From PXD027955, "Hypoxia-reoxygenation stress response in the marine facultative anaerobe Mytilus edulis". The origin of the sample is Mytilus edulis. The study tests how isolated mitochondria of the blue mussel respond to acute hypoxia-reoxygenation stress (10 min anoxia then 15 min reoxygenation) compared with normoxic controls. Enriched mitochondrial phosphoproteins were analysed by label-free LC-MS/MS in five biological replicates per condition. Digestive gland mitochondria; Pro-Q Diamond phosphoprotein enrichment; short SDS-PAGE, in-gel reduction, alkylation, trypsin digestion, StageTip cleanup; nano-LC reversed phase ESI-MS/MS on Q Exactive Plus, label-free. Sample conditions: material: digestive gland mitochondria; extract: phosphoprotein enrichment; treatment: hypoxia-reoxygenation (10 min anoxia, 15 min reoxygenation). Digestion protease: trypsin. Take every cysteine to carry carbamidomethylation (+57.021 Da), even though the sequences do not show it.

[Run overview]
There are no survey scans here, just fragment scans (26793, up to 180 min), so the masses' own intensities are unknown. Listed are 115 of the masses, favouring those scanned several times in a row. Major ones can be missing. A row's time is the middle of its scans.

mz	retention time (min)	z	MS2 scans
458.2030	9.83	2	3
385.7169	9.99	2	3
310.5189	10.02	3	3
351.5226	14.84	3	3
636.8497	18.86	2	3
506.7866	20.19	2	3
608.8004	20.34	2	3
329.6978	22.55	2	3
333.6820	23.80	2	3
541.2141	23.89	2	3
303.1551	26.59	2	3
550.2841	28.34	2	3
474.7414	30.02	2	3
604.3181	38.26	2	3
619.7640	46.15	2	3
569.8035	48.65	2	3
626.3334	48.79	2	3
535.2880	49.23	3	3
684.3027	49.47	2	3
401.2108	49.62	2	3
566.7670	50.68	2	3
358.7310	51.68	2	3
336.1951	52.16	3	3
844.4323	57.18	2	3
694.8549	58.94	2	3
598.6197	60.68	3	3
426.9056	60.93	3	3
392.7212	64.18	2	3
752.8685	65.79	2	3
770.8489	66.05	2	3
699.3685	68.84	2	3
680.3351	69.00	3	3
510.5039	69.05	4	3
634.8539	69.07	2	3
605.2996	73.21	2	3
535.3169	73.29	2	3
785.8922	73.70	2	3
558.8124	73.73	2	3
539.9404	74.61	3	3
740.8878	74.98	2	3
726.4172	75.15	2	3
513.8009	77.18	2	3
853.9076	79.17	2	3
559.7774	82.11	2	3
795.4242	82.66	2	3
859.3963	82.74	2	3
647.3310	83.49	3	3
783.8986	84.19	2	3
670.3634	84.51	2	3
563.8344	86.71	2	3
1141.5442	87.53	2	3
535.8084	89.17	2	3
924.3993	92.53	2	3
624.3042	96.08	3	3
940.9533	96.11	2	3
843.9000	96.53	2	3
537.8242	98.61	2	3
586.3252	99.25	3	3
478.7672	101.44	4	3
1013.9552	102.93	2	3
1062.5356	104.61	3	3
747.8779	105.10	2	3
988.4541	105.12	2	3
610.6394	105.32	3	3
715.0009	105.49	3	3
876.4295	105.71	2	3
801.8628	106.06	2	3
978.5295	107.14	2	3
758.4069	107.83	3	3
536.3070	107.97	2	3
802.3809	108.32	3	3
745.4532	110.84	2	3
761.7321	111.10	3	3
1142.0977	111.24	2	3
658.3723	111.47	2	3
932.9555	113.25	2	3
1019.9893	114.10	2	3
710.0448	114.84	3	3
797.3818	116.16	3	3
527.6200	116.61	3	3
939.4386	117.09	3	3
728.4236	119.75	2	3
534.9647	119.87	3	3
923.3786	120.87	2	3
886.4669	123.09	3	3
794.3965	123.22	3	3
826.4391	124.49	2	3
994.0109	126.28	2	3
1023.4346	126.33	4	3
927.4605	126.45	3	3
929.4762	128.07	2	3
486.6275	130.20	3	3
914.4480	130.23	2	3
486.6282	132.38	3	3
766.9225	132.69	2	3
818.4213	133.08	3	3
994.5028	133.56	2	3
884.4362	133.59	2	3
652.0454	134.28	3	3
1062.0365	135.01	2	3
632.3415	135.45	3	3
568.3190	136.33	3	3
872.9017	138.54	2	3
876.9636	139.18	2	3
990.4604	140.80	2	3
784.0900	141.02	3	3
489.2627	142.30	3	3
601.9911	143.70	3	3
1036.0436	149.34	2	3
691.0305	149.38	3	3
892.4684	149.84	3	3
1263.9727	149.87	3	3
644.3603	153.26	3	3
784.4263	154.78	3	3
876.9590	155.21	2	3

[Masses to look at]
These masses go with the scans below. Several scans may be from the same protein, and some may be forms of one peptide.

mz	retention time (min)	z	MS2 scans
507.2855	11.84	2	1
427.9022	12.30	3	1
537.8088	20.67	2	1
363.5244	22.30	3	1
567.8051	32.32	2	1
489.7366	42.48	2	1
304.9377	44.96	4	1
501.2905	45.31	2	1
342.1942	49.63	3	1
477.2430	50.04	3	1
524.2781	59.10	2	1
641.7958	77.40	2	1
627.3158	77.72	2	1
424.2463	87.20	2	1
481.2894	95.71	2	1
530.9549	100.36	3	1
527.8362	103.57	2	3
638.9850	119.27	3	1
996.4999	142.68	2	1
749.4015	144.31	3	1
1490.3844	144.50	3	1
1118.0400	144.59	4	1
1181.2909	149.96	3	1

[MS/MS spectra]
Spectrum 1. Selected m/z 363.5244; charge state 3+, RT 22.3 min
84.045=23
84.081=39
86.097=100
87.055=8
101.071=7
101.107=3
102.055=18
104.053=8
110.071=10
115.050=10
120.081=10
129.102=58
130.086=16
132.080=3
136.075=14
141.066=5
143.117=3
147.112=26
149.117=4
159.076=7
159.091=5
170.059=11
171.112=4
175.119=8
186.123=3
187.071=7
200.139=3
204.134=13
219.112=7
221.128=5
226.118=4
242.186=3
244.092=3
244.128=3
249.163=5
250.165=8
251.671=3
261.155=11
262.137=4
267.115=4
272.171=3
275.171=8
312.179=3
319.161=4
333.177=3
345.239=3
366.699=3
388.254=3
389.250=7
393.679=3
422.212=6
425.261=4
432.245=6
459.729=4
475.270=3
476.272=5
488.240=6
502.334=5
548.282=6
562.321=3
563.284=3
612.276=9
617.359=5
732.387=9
Best match: LGGEDDLKNK
Confidence in the match: 99%
Protein: SLK (MEDL_49682, A0A8S3U181)
Fragment annotation: {"immonium E-H2O": 84.045, "immonium K-NH3": 84.081, "immonium L/I": 86.097, "immonium N": 87.055, "immonium K": 101.107, "immonium E": 102.055, "y1-H2O": 129.102, "y1-NH3": 130.086, "a2": 143.117, "y1": 147.112, "b2": 171.112, "a3": 200.139, "internal GGE": 244.092, "y2-NH3": 244.128, "y4^2": 251.671, "y2": 261.155, "y6^2": 366.699, "y3": 389.250, "y7-H2O^2": 422.212, "y8^2": 459.729, "y9^2": 488.240, "y4": 502.334, "y5": 617.359, "y6": 732.387}

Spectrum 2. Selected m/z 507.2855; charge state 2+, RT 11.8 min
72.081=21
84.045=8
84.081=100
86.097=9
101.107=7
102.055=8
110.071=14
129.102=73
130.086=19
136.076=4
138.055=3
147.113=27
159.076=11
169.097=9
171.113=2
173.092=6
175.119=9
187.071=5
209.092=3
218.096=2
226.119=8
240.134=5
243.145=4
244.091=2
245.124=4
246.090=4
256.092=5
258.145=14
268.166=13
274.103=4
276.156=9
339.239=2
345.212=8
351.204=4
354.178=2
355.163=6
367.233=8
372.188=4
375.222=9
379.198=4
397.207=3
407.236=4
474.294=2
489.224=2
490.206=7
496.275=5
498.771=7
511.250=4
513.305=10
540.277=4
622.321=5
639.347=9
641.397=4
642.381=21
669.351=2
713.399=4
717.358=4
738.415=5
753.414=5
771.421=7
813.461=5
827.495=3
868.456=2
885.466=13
Best match: KNEPAVVEK
Confidence in the match: 99%
Protein: SLK (MEDL_49682, A0A8S3U181)
Fragment annotation: {"immonium V": 72.081, "immonium E-H2O": 84.045, "immonium K-NH3": 84.081, "a1": 101.107, "immonium E": 102.055, "y1-H2O": 129.102, "y1-NH3": 130.086, "y1": 147.113, "b2-NH3": 226.119, "b2": 243.145, "y2-H2O": 258.145, "internal PAV": 268.166, "y2": 276.156, "b3-H2O": 354.178, "b3-NH3": 355.163, "internal PAVV": 367.233, "b3": 372.188, "y3": 375.222, "internal EPAV": 397.207, "y4": 474.294, "internal PAVVE": 496.275, "prec-NH3^2": 498.771, "b5": 540.277, "b6-NH3": 622.321, "b6": 639.347, "y6": 642.381, "b7": 738.415, "y7-H2O": 753.414, "y7": 771.421, "y8": 885.466}

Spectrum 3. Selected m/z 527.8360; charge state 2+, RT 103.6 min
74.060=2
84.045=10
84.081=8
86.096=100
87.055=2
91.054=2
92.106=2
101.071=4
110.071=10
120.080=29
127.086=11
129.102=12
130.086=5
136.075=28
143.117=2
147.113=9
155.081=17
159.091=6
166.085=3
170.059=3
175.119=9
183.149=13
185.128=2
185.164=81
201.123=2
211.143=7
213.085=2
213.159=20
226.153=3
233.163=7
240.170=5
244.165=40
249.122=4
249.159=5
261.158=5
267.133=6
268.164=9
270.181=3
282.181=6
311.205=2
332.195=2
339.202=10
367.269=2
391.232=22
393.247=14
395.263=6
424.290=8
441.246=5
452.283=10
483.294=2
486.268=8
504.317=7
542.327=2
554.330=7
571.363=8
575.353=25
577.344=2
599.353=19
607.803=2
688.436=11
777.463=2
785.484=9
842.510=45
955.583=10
Best match: VLGPIALFPK
Confidence in the match: 99%
Protein: NADH dehydrogenase [ubiquinone] 1 alpha subcomplex assembly factor 3 (MEDL_40076, A0A8S3T0F1)
Fragment annotation: {"immonium K-NH3": 84.081, "immonium L/I": 86.096, "immonium F": 120.080, "internal GP-CO": 127.086, "y1-H2O": 129.102, "y1-NH3": 130.086, "y1": 147.113, "internal GP": 155.081, "internal PI-CO": 183.149, "internal IA": 185.128, "a2": 185.164, "internal PI": 211.143, "b2": 213.159, "y2-H2O": 226.153, "internal LF-CO": 233.163, "y2": 244.165, "internal LF": 261.158, "internal LGP": 268.164, "b3": 270.181, "internal PIA": 282.181, "internal ALF": 332.195, "internal GPIA": 339.202, "y3": 391.232, "y7^2": 393.247, "internal PIAL": 395.263, "y4": 504.317, "y5": 575.353, "y6": 688.436, "y7": 785.484, "y8": 842.510, "y9": 955.583}

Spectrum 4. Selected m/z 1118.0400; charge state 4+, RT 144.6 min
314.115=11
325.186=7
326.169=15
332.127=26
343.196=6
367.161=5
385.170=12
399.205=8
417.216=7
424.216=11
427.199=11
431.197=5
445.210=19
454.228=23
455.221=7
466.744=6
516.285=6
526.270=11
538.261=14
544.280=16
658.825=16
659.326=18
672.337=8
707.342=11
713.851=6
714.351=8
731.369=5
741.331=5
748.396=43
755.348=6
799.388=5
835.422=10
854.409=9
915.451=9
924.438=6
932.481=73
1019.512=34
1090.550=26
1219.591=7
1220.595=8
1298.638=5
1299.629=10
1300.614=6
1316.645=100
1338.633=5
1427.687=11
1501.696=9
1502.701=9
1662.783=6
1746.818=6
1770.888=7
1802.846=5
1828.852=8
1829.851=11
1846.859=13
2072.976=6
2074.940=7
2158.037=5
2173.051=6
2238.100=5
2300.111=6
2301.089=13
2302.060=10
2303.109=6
Best match: EMALVYFPSPEIDIDRPAM(ox)YPFTPEVQPEASPSPLNYGGK
Confidence in the match: 90%
Protein: ATPeF0D (MEDL_6716, A0A8S3Q7P2)
Fragment annotation: {"b3-H2O": 314.115, "internal VQP": 325.186, "internal PEV": 326.169, "b3": 332.127, "internal PEAS": 385.170, "a4": 417.216, "y4": 424.216, "b4-H2O": 427.199, "b4": 445.210, "internal PEVQ": 454.228, "y9^2": 466.744, "a5": 516.285, "b5-H2O": 526.270, "y5": 538.261, "b5": 544.280, "y13^2": 658.825, "y13^2 13C": 659.326, "internal PSPLNY": 672.337, "b6": 707.342, "y14-H2O^2": 713.851, "y14-H2O^2 13C": 714.351, "y7-NH3": 731.369, "y7": 748.396, "y8": 835.422, "b7": 854.409, "y9-NH3": 915.451, "y9": 932.481, "y10": 1019.512, "y11": 1090.550, "y12": 1219.591, "y12 13C": 1220.595, "y13-H2O": 1298.638, "y13-NH3": 1299.629, "y13": 1316.645, "y14-NH3": 1427.687}

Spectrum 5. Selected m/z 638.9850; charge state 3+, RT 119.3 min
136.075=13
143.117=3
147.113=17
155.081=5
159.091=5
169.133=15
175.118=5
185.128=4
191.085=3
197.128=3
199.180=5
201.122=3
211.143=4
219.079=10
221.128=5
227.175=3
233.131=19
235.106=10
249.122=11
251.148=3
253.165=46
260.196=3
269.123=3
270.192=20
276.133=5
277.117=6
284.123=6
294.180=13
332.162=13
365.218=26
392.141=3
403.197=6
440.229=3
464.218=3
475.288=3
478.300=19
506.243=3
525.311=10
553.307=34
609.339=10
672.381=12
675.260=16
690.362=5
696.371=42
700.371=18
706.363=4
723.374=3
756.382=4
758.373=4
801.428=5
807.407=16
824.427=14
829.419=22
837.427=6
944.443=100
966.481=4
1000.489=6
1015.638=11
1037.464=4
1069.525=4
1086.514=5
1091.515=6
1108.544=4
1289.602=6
Best match: LRPGEFEDFQSMIAFK
Confidence in the match: 99%
Protein: FERM domain-containing protein (MEDL_69105, A0A8S3VJT5)
Fragment annotation: {"y1": 147.113, "internal PG": 155.081, "b3-H2O^2": 175.118, "internal IA": 185.128, "internal SM-CO": 191.085, "internal SM": 219.079, "internal EF-CO": 249.122, "b2-NH3": 253.165, "b2": 270.192, "internal FQ": 276.133, "internal EF": 277.117, "internal PGE": 284.123, "y2": 294.180, "internal SMI": 332.162, "y3": 365.218, "internal FED": 392.141, "internal SMIA": 403.197, "b8-NH3^2": 464.218, "y4": 478.300, "a5": 525.311, "b5": 553.307, "y5": 609.339, "a6": 672.381, "internal PGEFED": 675.260, "y6": 696.371, "b6": 700.371, "y7-NH3": 807.407, "y7": 824.427, "b7": 829.419, "b8": 944.443, "y9": 1086.514, "b9": 1091.515}

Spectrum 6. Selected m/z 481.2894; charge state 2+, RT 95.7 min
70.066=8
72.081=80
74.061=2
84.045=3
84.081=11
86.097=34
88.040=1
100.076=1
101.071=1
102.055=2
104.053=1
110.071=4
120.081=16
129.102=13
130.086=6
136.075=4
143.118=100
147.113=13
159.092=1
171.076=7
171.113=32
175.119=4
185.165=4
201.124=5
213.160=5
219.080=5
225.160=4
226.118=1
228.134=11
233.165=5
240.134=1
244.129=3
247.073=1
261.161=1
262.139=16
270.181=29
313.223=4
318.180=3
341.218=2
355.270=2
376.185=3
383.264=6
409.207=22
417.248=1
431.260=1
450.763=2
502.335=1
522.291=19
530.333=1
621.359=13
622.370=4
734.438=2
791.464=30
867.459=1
Best match: AVGLVLFDK
Confidence in the match: 99%
Protein: FERM domain-containing protein (MEDL_69105, A0A8S3VJT5)
Fragment annotation: {"immonium V": 72.081, "immonium K-NH3": 84.081, "immonium L/I": 86.097, "immonium D": 88.040, "immonium F": 120.081, "y1-H2O": 129.102, "y1-NH3": 130.086, "a2": 143.118, "y1": 147.113, "b2": 171.113, "internal LV-CO": 185.165, "internal LV": 213.160, "b3": 228.134, "internal LF-CO": 233.165, "y2-H2O": 244.129, "internal LF": 261.161, "y2": 262.139, "internal VGL": 270.181, "a4": 313.223, "b4": 341.218, "internal LFD": 376.185, "internal GLVL": 383.264, "y3": 409.207, "y4": 522.291, "y5": 621.359, "y6": 734.438, "y7": 791.464}

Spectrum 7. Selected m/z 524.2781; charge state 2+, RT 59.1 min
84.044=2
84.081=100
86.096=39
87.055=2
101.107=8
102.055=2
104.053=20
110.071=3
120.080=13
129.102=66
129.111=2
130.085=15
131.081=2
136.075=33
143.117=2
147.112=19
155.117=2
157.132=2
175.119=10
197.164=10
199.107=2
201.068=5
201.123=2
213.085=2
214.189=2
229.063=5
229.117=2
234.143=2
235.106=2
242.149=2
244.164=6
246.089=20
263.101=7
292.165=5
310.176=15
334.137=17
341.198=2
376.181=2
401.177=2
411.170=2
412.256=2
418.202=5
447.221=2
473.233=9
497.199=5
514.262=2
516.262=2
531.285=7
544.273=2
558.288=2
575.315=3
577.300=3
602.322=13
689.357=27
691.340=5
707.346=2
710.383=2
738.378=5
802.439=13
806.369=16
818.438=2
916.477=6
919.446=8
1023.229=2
Best match: KIDFAYYK
Confidence in the match: 99%
Protein: ATPeF0D (MEDL_6716, A0A8S3Q7P2)
Fragment annotation: {"immonium K-NH3": 84.081, "immonium L/I": 86.096, "a1": 101.107, "immonium F": 120.080, "y1-H2O": 129.102, "y1-NH3": 130.085, "immonium Y": 136.075, "y1": 147.112, "a2": 214.189, "y2-H2O": 292.165, "y2": 310.176, "internal DFA": 334.137, "internal IDF": 376.181, "internal IDFA": 447.221, "y3": 473.233, "internal DFAY": 497.199, "y4": 544.273, "b5-NH3": 558.288, "b5": 575.315, "y5": 691.340, "a6": 710.383, "b6": 738.378, "y6": 806.369, "y7": 919.446}

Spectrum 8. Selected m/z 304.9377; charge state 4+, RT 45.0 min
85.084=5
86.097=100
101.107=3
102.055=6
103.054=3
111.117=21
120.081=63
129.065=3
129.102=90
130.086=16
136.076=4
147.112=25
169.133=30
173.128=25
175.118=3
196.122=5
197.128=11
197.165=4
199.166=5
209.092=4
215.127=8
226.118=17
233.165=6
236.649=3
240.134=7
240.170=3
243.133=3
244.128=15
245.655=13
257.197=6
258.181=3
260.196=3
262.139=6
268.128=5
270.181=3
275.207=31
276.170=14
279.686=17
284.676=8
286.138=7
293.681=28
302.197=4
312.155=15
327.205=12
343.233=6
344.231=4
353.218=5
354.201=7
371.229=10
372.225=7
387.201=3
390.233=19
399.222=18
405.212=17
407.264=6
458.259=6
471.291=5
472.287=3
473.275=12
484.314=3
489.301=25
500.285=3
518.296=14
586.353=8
Best match: FKELLPVDKK
Confidence in the match: 99%
Protein: E1.1.1.30 (MEDL_68678, A0A8S3VJH1)
Fragment annotation: {"immonium L/I": 86.097, "immonium K": 101.107, "immonium E": 102.055, "immonium F": 120.081, "y1-H2O": 129.102, "y1-NH3": 130.086, "y1": 147.112, "internal PV-CO": 169.133, "y5^3": 196.122, "internal PV": 197.128, "internal EL": 243.133, "internal DK": 244.128, "y2-H2O": 257.197, "y2-NH3": 258.181, "y2": 275.207, "b2": 276.170, "y5-H2O^2": 284.676, "y5^2": 293.681, "internal PVD": 312.155, "internal KEL-H2O": 353.218, "internal KEL": 371.229, "y3-H2O": 372.225, "b3-H2O": 387.201, "y3": 390.233, "b3": 405.212, "y4-H2O": 471.291, "internal KELL": 484.314, "y4": 489.301, "b4-H2O": 500.285, "b4": 518.296, "y5": 586.353}

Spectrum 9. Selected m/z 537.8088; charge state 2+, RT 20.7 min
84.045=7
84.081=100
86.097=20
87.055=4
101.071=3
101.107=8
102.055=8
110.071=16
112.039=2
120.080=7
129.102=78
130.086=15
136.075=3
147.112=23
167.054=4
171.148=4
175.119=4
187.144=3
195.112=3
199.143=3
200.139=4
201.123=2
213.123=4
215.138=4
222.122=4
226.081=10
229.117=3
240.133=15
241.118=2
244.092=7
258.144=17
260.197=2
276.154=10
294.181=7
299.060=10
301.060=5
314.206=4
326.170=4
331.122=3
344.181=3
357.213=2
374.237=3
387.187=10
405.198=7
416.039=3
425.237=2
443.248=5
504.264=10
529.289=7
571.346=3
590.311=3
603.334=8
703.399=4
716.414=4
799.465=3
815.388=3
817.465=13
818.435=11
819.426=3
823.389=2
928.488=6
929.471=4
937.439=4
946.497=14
Best match: KETIVVEEK
Confidence in the match: 90%
Protein: SLK (MEDL_49682, A0A8S3U181)
Fragment annotation: {"immonium E-H2O": 84.045, "immonium K-NH3": 84.081, "immonium L/I": 86.097, "a1": 101.107, "immonium E": 102.055, "y1-H2O": 129.102, "y1-NH3": 130.086, "y1": 147.112, "b2-H2O": 240.133, "b2-NH3": 241.118, "b2": 258.144, "y2": 276.154, "internal TIV": 314.206, "internal ETI-H2O": 326.170, "internal ETI": 344.181, "y3-H2O": 387.187, "y3": 405.198, "internal ETIV": 443.248, "y4": 504.264, "prec-NH3^2": 529.289, "b5": 571.346, "y5": 603.334, "y6": 716.414, "b7": 799.465, "y7": 817.465, "b8": 928.488, "y8-NH3": 929.471, "y8": 946.497}

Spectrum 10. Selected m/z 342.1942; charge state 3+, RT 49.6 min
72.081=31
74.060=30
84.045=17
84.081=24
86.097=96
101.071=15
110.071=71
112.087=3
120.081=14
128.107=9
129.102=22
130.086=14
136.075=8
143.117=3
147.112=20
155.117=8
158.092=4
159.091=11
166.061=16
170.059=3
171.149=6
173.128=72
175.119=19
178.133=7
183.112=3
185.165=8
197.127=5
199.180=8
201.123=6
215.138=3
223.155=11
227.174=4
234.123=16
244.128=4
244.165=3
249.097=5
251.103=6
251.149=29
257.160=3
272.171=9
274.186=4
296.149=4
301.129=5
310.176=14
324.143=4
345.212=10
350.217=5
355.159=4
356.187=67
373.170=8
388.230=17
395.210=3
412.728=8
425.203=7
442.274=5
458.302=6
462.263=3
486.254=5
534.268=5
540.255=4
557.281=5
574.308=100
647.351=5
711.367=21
Best match: TVLHWNVR
Confidence in the match: 99%
Protein: NADH dehydrogenase [ubiquinone] 1 alpha subcomplex assembly factor 3 (MEDL_40076, A0A8S3T0F1)
Fragment annotation: {"immonium V": 72.081, "a1": 74.060, "immonium L/I": 86.097, "immonium H": 110.071, "immonium R-NH3": 112.087, "y1-NH3": 158.092, "immonium W": 159.091, "a2": 173.128, "y1": 175.119, "b2-H2O": 183.112, "b2": 201.123, "internal LH-CO": 223.155, "internal LH": 251.149, "y2-NH3": 257.160, "y2": 274.186, "internal HW-CO": 296.149, "internal WN": 301.129, "internal HW": 324.143, "internal VLH": 350.217, "y5^2": 356.187, "y3": 388.230, "y6^2": 412.728, "y7^2": 462.263, "y4-NH3": 557.281, "y4": 574.308, "y5": 711.367}

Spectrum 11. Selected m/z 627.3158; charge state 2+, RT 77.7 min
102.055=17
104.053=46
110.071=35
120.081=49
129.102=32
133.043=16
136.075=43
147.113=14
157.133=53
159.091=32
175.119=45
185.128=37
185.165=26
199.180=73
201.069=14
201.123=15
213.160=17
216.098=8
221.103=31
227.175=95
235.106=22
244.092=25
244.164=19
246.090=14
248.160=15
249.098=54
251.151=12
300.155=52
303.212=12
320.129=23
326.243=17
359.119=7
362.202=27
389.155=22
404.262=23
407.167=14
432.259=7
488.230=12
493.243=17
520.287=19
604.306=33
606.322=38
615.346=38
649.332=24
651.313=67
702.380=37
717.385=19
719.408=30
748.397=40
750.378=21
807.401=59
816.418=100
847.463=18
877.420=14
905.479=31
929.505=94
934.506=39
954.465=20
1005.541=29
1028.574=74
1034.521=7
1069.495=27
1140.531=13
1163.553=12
Best match: LADFGVSAMNTK
Confidence in the match: 99%
Protein: SLK (MEDL_49682, A0A8S3U181)
Fragment annotation: {"immonium M": 104.053, "immonium F": 120.081, "y1-H2O": 129.102, "y1": 147.113, "a2": 157.133, "b2": 185.128, "y2": 248.160, "b3": 300.155, "y3": 362.202, "y4": 493.243, "y6": 651.313, "y7": 750.378, "y8": 807.401, "y9": 954.465, "y10": 1069.495, "y11": 1140.531}

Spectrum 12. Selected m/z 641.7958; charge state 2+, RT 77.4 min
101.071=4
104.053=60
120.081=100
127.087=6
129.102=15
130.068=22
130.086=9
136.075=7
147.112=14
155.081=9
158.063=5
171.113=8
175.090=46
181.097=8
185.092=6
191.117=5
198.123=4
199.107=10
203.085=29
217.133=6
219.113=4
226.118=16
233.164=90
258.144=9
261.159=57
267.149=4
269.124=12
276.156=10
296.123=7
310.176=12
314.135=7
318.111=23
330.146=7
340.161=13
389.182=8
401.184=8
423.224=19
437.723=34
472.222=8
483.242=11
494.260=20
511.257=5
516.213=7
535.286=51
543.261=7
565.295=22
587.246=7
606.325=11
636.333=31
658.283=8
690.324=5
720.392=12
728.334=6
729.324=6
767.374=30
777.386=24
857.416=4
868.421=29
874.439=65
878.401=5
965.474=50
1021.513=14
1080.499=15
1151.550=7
Best match: MADPTMAAAFEK
Confidence in the match: 99%
Protein: ATPeF0D (MEDL_6716, A0A8S3Q7P2)
Fragment annotation: {"immonium M": 104.053, "immonium F": 120.081, "y1-H2O": 129.102, "y1-NH3": 130.086, "y1": 147.112, "internal PT-CO": 171.113, "a2": 175.090, "internal PT-H2O": 181.097, "internal AF-CO": 191.117, "internal PT": 199.107, "b2": 203.085, "internal AF": 219.113, "y2-H2O": 258.144, "y2": 276.156, "internal DPT-H2O": 296.123, "internal DPT": 314.135, "b3": 318.111, "internal PTM": 330.146, "internal PTMA": 401.184, "y3": 423.224, "internal PTMAA": 472.222, "y9^2": 483.242, "y4": 494.260, "b5": 516.213, "internal PTMAAA": 543.261, "y5": 565.295, "y6": 636.333, "y7": 767.374, "y8": 868.421, "y9": 965.474, "y10": 1080.499}
Probably co-isolated: IFFPGNAPQYK [z=2] - b2 261.159, y2 310.176, y4 535.286, y5 606.325, y7 777.386, y8 874.439, y9 1021.513

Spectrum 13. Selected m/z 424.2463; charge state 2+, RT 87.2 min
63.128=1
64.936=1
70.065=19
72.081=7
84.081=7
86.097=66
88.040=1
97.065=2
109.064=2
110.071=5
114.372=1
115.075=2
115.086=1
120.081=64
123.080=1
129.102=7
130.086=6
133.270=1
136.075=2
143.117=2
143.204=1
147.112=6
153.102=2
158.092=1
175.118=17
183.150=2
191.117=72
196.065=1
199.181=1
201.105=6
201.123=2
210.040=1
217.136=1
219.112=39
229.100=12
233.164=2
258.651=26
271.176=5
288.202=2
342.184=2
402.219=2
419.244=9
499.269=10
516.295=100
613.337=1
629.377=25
Best match: AFLPMIR
Confidence in the match: 99%
Protein: E1.1.1.30 (MEDL_68678, A0A8S3VJH1)
Fragment annotation: {"immonium P": 70.065, "immonium L/I": 86.097, "immonium F": 120.081, "y1-NH3": 158.092, "y1": 175.118, "a2": 191.117, "internal PM-CO": 201.105, "b2": 219.112, "internal PM": 229.100, "y4^2": 258.651, "y2-NH3": 271.176, "y2": 288.202, "internal LPM": 342.184, "y3-NH3": 402.219, "y3": 419.244, "y4-NH3": 499.269, "y4": 516.295, "y5": 629.377}

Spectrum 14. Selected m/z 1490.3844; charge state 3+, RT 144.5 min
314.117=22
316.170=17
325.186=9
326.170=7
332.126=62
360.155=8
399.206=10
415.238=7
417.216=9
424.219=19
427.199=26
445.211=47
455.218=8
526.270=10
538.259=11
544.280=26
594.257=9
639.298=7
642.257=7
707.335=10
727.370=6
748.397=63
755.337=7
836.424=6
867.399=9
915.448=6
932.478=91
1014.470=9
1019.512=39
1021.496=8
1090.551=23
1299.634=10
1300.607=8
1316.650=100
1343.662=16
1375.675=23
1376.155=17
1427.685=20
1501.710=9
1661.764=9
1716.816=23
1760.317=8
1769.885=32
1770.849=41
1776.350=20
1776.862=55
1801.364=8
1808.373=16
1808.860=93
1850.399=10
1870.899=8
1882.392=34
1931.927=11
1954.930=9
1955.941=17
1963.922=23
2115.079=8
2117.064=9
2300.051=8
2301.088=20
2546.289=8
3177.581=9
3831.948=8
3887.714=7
Same neutral mass as scan 4, at another charge and at about the same time. Recurring here: that scan's b6, y4, y5, y7, y9, y10, y11 and y13.
Best match: EMALVYFPSPEIDIDRPAM(ox)YPFTPEVQPEASPSPLNYGGK
Confidence in the match: 90%
Protein: ATPeF0D (MEDL_6716, A0A8S3Q7P2)
Fragment annotation: {"b3-H2O": 314.117, "internal MAL": 316.170, "internal VQP": 325.186, "internal PEV": 326.170, "b3": 332.126, "internal MALV": 415.238, "a4": 417.216, "y4": 424.219, "b4-H2O": 427.199, "b4": 445.211, "b5-H2O": 526.270, "y5": 538.259, "b5": 544.280, "internal PSPEID": 639.298, "b6": 707.335, "y7": 748.397, "y9-NH3": 915.448, "y9": 932.478, "y10": 1019.512, "y11": 1090.551, "y13-NH3": 1299.634, "y13": 1316.650, "y14-NH3": 1427.685, "b30-H2O^2": 1716.816, "b31-H2O^2": 1760.317, "y17": 1769.885, "y33^2": 1808.373, "b32-H2O^2": 1808.860, "y18": 1870.899, "y35-NH3^2": 1954.930, "b17-H2O": 1955.941}

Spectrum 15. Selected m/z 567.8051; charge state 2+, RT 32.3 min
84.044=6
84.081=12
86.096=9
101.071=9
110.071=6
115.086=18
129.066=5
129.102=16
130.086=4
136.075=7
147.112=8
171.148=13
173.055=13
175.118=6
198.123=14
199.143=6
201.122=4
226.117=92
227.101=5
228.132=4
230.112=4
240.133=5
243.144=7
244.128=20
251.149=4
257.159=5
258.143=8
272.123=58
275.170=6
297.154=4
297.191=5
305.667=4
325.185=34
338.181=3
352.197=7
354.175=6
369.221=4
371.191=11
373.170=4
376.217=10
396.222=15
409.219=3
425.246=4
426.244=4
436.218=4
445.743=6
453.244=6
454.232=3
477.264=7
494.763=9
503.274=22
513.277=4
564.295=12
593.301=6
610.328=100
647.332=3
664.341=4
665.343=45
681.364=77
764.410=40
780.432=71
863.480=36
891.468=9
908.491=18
Best match: DGVVVTSTTQK
Confidence in the match: 99%
Protein: SLK (MEDL_49682, A0A8S3U181)
Fragment annotation: {"immonium Q-NH3": 84.044, "immonium K-NH3": 84.081, "immonium Q": 101.071, "y1-H2O": 129.102, "y1-NH3": 130.086, "y1": 147.112, "b2": 173.055, "a3": 244.128, "y2-H2O": 257.159, "y2-NH3": 258.143, "b3": 272.123, "y2": 275.170, "b4": 371.191, "y3": 376.217, "y4": 477.264, "y5": 564.295, "y6-H2O": 647.332, "y6": 665.343, "y7": 764.410, "y8": 863.480}
Probably co-isolated: GAPQVAPSGPPR [z=2] - b2 129.066, y1 175.118, b3 226.117, b4 354.175, y3 369.221, y4 426.244, b5 453.244, y5 513.277, y6 610.328, y7 681.364, y8 780.432, y9 908.491

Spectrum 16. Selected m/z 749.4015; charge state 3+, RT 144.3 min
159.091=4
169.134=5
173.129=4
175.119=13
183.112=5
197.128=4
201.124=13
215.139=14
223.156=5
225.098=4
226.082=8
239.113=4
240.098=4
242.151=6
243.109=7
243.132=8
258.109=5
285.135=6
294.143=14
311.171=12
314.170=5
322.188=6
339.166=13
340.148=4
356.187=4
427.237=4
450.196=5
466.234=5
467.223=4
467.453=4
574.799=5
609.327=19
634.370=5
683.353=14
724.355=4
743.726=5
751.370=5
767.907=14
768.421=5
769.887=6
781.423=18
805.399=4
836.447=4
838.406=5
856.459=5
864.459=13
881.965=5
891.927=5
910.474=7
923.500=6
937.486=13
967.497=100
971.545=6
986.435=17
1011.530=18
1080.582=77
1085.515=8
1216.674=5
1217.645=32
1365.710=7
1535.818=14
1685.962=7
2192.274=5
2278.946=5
Best match: QNLQEVGLFHLGEFVNVFR
Confidence in the match: 90%
Protein: DDB1 (MEDL_36948, A0A8S3SVY9)
Fragment annotation: {"y1": 175.119, "b2-H2O": 225.098, "b2-NH3": 226.082, "internal QE-H2O": 240.098, "internal LQ": 242.151, "b2": 243.109, "internal QE": 258.109, "internal FH": 285.135, "y2": 322.188, "b3-NH3": 339.166, "b3": 356.187, "b4-H2O": 466.234, "b4-NH3": 467.223, "b10-H2O^2": 574.799, "y10^2": 609.327, "y5": 634.370, "prec-NH3^3": 743.726, "b7-H2O": 751.370, "y13^2": 767.907, "y6": 781.423, "b15^2": 856.459, "b8-H2O": 864.459, "y15^2": 881.965, "y7": 910.474, "y16-NH3^2": 937.486, "y8": 967.497, "b9-H2O": 1011.530, "y9": 1080.582, "y10": 1217.645}

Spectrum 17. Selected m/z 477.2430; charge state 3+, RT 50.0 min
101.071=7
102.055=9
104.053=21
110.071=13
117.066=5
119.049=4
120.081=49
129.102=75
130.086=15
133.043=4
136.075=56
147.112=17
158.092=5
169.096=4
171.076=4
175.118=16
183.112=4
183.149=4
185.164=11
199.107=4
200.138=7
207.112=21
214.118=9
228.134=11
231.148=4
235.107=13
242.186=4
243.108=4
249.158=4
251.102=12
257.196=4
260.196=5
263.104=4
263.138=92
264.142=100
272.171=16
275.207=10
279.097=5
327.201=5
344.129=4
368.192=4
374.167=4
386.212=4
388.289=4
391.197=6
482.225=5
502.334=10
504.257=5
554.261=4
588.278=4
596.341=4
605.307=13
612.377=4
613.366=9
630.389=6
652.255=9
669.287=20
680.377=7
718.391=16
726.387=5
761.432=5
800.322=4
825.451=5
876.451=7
Best match: KFDYDMQNLKK
Confidence in the match: 99%
Protein: SLK (MEDL_49682, A0A8S3U181)
Fragment annotation: {"immonium Q": 101.071, "immonium M": 104.053, "immonium F": 120.081, "y1-H2O": 129.102, "y1-NH3": 130.086, "immonium Y": 136.075, "y1": 147.112, "y2-H2O": 257.196, "y2": 275.207, "b3-NH3": 374.167, "y3": 388.289, "b3": 391.197, "y4": 502.334, "b4": 554.261, "y5-NH3": 613.366, "y5": 630.389, "b5-NH3": 652.255, "b5": 669.287, "y6": 761.432, "b6": 800.322, "y7": 876.451}

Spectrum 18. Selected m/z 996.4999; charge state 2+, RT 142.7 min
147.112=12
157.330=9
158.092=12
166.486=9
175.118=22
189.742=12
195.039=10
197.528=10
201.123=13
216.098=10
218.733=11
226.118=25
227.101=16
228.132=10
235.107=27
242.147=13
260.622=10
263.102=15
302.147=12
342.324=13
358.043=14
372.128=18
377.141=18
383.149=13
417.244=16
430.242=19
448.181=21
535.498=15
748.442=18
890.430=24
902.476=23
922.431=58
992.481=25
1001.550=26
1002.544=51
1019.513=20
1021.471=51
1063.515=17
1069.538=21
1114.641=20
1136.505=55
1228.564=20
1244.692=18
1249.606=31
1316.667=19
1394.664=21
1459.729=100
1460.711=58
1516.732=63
Best match: FTNLGPILDMCVVDLER
Confidence in the match: 99%
Protein: DDB1 (MEDL_36948, A0A8S3SVY9)
Fragment annotation: {"y1-NH3": 158.092, "y1": 175.118, "y3": 417.244, "y7": 890.430, "y8": 1021.471, "y9": 1136.505, "y10": 1249.606, "y12": 1459.729, "b13": 1460.711, "y13": 1516.732}

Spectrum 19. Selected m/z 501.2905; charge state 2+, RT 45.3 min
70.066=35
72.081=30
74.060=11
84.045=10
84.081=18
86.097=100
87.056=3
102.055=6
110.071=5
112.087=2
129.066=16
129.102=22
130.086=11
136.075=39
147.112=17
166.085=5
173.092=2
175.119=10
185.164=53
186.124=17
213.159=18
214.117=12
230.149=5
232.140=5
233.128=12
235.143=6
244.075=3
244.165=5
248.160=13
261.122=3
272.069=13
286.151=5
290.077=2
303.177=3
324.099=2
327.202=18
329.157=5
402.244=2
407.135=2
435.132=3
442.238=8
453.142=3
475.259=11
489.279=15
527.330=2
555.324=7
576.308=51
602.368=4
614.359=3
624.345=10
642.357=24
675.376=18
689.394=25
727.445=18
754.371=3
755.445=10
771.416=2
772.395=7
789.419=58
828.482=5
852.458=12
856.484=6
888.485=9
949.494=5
Best match: IVNVSSVAGR
Confidence in the match: 99%
Protein: E1.1.1.30 (MEDL_68678, A0A8S3VJH1)
Fragment annotation: {"immonium V": 72.081, "immonium L/I": 86.097, "immonium N": 87.056, "immonium R-NH3": 112.087, "internal AG": 129.066, "y1": 175.119, "a2": 185.164, "internal VN-CO": 186.124, "b2": 213.159, "internal VN": 214.117, "y2": 232.140, "y3-NH3": 286.151, "y3": 303.177, "b3": 327.202, "y4": 402.244, "y5": 489.279, "y6": 576.308, "y7": 675.376, "y8-H2O": 771.416, "y8-NH3": 772.395, "y8": 789.419, "y9": 888.485}

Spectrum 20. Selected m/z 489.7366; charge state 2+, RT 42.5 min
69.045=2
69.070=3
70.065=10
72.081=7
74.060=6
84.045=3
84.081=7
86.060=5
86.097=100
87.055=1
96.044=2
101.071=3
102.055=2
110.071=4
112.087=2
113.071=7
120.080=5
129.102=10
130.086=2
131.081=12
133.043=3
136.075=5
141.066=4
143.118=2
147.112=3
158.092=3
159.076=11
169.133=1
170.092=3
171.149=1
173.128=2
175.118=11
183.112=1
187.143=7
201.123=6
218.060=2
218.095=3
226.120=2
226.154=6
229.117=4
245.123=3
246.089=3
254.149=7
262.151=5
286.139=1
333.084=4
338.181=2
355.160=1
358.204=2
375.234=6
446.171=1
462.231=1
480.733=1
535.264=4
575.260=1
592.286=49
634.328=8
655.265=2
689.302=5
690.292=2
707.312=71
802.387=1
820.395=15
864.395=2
Best match: GTIDGCLSR
Confidence in the match: 99%
Protein: ATPeF0D (MEDL_6716, A0A8S3Q7P2)
Fragment annotation: {"immonium T": 74.060, "immonium L/I": 86.097, "immonium R-NH3": 112.087, "a2": 131.081, "immonium C(cam)": 133.043, "b2-H2O": 141.066, "y1-NH3": 158.092, "b2": 159.076, "internal LS-CO": 173.128, "y1": 175.118, "internal LS-H2O": 183.112, "internal LS": 201.123, "internal GC": 218.060, "internal ID": 229.117, "y2-NH3": 245.123, "b3-H2O": 254.149, "y2": 262.151, "internal IDG": 286.139, "internal DGC": 333.084, "y3-NH3": 358.204, "y3": 375.234, "internal IDGC": 446.171, "prec-H2O^2": 480.733, "y4": 535.264, "y5-NH3": 575.260, "y5": 592.286, "y6-H2O": 689.302, "y6-NH3": 690.292, "y6": 707.312, "y7-H2O": 802.387, "y7": 820.395}

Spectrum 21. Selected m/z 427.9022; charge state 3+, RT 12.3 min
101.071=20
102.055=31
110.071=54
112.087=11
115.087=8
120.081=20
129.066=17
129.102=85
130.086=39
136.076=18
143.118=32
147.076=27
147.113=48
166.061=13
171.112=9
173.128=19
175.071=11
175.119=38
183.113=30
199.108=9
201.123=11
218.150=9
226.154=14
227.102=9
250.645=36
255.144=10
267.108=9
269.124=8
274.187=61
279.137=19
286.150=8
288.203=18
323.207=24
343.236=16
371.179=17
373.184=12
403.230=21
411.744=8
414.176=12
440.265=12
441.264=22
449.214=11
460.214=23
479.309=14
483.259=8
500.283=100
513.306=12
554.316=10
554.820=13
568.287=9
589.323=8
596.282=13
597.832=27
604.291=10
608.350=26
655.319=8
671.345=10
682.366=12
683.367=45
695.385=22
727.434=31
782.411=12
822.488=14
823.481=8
Best match: SSERPPKPEVR
Confidence in the match: 99%
Protein: FERM domain-containing protein (MEDL_69105, A0A8S3VJT5)
Fragment annotation: {"immonium E": 102.055, "immonium R-NH3": 112.087, "a2": 147.076, "b2": 175.071, "y1": 175.119, "y4^2": 250.645, "y2": 274.187, "b5^2": 279.137, "internal PPK": 323.207, "internal SER": 373.184, "y3": 403.230, "y7^2": 411.744, "b4": 460.214, "internal RPPK": 479.309, "y4-NH3": 483.259, "y4": 500.283, "y9^2": 554.316, "y9^2 13C": 554.820, "y10-NH3^2": 589.323, "y10^2": 597.832, "b7": 782.411, "y7": 822.488}

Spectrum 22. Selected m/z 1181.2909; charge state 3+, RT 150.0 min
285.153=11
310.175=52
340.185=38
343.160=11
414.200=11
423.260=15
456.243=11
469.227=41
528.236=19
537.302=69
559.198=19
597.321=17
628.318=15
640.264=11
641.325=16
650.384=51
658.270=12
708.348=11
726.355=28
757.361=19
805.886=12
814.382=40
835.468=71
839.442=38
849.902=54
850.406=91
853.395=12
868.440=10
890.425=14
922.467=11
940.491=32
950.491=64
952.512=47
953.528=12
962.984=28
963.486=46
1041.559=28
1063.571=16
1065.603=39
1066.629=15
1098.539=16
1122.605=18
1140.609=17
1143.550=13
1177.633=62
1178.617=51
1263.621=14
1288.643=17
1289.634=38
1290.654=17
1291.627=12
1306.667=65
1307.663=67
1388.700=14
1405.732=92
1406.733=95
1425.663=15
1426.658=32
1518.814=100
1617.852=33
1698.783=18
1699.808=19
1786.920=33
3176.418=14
Best match: LIPEIEKELTTVDEENAVIVENLDGQINLYK
Confidence in the match: 90%
Protein: ATPeF0D (MEDL_6716, A0A8S3Q7P2)
Fragment annotation: {"internal NAV": 285.153, "y2": 310.175, "internal IPE": 340.185, "internal VEN": 343.160, "internal ENAV": 414.200, "y3": 423.260, "internal IVEN": 456.243, "internal PEIE": 469.227, "y4": 537.302, "internal PEIEK": 597.321, "y5": 650.384, "y7": 835.468, "y8": 950.491, "b17^2": 962.984, "b17^2 13C": 963.486, "y9": 1063.571, "b9": 1065.603, "y10": 1177.633, "y11-H2O": 1288.643, "y11-NH3": 1289.634, "y11": 1306.667, "y11 13C": 1307.663, "y12-NH3": 1388.700, "y12": 1405.732, "y12 13C": 1406.733, "y13": 1518.814}

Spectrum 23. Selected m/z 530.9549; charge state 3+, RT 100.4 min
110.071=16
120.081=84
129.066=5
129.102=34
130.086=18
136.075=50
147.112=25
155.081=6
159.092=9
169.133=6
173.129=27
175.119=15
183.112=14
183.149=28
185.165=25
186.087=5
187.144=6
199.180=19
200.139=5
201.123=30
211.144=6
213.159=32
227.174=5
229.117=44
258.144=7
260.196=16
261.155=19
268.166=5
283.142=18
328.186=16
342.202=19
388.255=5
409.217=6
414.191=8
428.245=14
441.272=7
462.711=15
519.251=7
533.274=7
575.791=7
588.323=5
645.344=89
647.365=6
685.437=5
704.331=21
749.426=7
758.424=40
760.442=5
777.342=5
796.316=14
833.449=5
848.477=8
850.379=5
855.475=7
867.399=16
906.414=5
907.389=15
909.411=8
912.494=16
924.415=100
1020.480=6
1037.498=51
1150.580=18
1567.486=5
Best match: LDLVIIGYGDRDNK
Confidence in the match: 99%
Protein: NADH dehydrogenase [ubiquinone] 1 alpha subcomplex assembly factor 3 (MEDL_40076, A0A8S3T0F1)
Fragment annotation: {"y1-H2O": 129.102, "y1-NH3": 130.086, "immonium Y": 136.075, "y1": 147.112, "internal LV-CO": 185.165, "internal II-CO": 199.180, "a2": 201.123, "internal LV": 213.159, "internal II": 227.174, "b2": 229.117, "y2": 261.155, "internal DLV": 328.186, "b3": 342.202, "b4": 441.272, "y8^2": 462.711, "y9^2": 519.251, "y10^2": 575.791, "y6": 704.331, "y7": 867.399, "y8-H2O": 906.414, "y8-NH3": 907.389, "y8": 924.415, "y9-NH3": 1020.480, "y9": 1037.498, "y10": 1150.580}

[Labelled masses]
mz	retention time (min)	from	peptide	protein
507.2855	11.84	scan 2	KNEPAVVEK	SLK (A0A8S3U181)
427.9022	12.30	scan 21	SSERPPKPEVR	FERM domain-containing protein (A0A8S3VJT5)
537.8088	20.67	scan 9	KETIVVEEK	SLK (A0A8S3U181)
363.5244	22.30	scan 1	LGGEDDLKNK	SLK (A0A8S3U181)
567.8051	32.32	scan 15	DGVVVTSTTQK	SLK (A0A8S3U181)
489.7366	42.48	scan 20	GTIDGCLSR	ATPeF0D (A0A8S3Q7P2)
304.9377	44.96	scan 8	FKELLPVDKK	E1.1.1.30 (A0A8S3VJH1)
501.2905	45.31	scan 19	IVNVSSVAGR	E1.1.1.30 (A0A8S3VJH1)
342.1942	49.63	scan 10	TVLHWNVR	NADH dehydrogenase [ubiquinone] 1 alpha subcomplex assembly factor 3 (A0A8S3T0F1)
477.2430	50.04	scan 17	KFDYDMQNLKK	SLK (A0A8S3U181)
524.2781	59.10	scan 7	KIDFAYYK	ATPeF0D (A0A8S3Q7P2)
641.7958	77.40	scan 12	MADPTMAAAFEK	ATPeF0D (A0A8S3Q7P2)
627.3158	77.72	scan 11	LADFGVSAMNTK	SLK (A0A8S3U181)
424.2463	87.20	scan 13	AFLPMIR	E1.1.1.30 (A0A8S3VJH1)
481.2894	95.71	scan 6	AVGLVLFDK	FERM domain-containing protein (A0A8S3VJT5)
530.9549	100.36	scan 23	LDLVIIGYGDRDNK	NADH dehydrogenase [ubiquinone] 1 alpha subcomplex assembly factor 3 (A0A8S3T0F1)
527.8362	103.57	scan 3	VLGPIALFPK	NADH dehydrogenase [ubiquinone] 1 alpha subcomplex assembly factor 3 (A0A8S3T0F1)
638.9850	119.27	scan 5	LRPGEFEDFQSMIAFK	FERM domain-containing protein (A0A8S3VJT5)
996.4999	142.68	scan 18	FTNLGPILDMCVVDLER	DDB1 (A0A8S3SVY9)
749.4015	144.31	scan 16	QNLQEVGLFHLGEFVNVFR	DDB1 (A0A8S3SVY9)
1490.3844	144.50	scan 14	EMALVYFPSPEIDIDRPAM(ox)YPFTPEVQPEASPSPLNYGGK	ATPeF0D (A0A8S3Q7P2)
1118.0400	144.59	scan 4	EMALVYFPSPEIDIDRPAM(ox)YPFTPEVQPEASPSPLNYGGK	ATPeF0D (A0A8S3Q7P2)
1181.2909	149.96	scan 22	LIPEIEKELTTVDEENAVIVENLDGQINLYK	ATPeF0D (A0A8S3Q7P2)

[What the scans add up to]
- Scans 1, 2, 9, 11, 15 and 17: 6 peptides of SLK (MEDL_49682, A0A8S3U181). These scans cover residues 13-22, 177-188, 390-398, 426-434, 805-815 and 867-877 of its 1788 residues.
- Scans 3, 10 and 23: 3 peptides of NADH dehydrogenase [ubiquinone] 1 alpha subcomplex assembly factor 3 (MEDL_40076, A0A8S3T0F1). These scans cover residues 66-83 and 103-116 of its 265 residues.
- Scans 4, 7, 12, 14, 20 and 22: 5 peptides of ATPeF0D (MEDL_6716, A0A8S3Q7P2). These scans cover residues 33-41, 51-58, 61-72, 88-118 and 136-175 of its 177 residues.
- Scans 5, 6 and 21: 3 peptides of FERM domain-containing protein (MEDL_69105, A0A8S3VJT5). These scans cover residues 120-128, 344-359 and 458-468 of its 1503 residues.
- Scans 8, 13 and 19: 3 peptides of E1.1.1.30 (MEDL_68678, A0A8S3VJH1). These scans cover residues 50-59, 175-181 and 187-196 of its 366 residues.
- Scans 16 and 18: 2 peptides of DDB1 (MEDL_36948, A0A8S3SVY9). These scans cover residues 359-375 and 1032-1050 of its 1182 residues.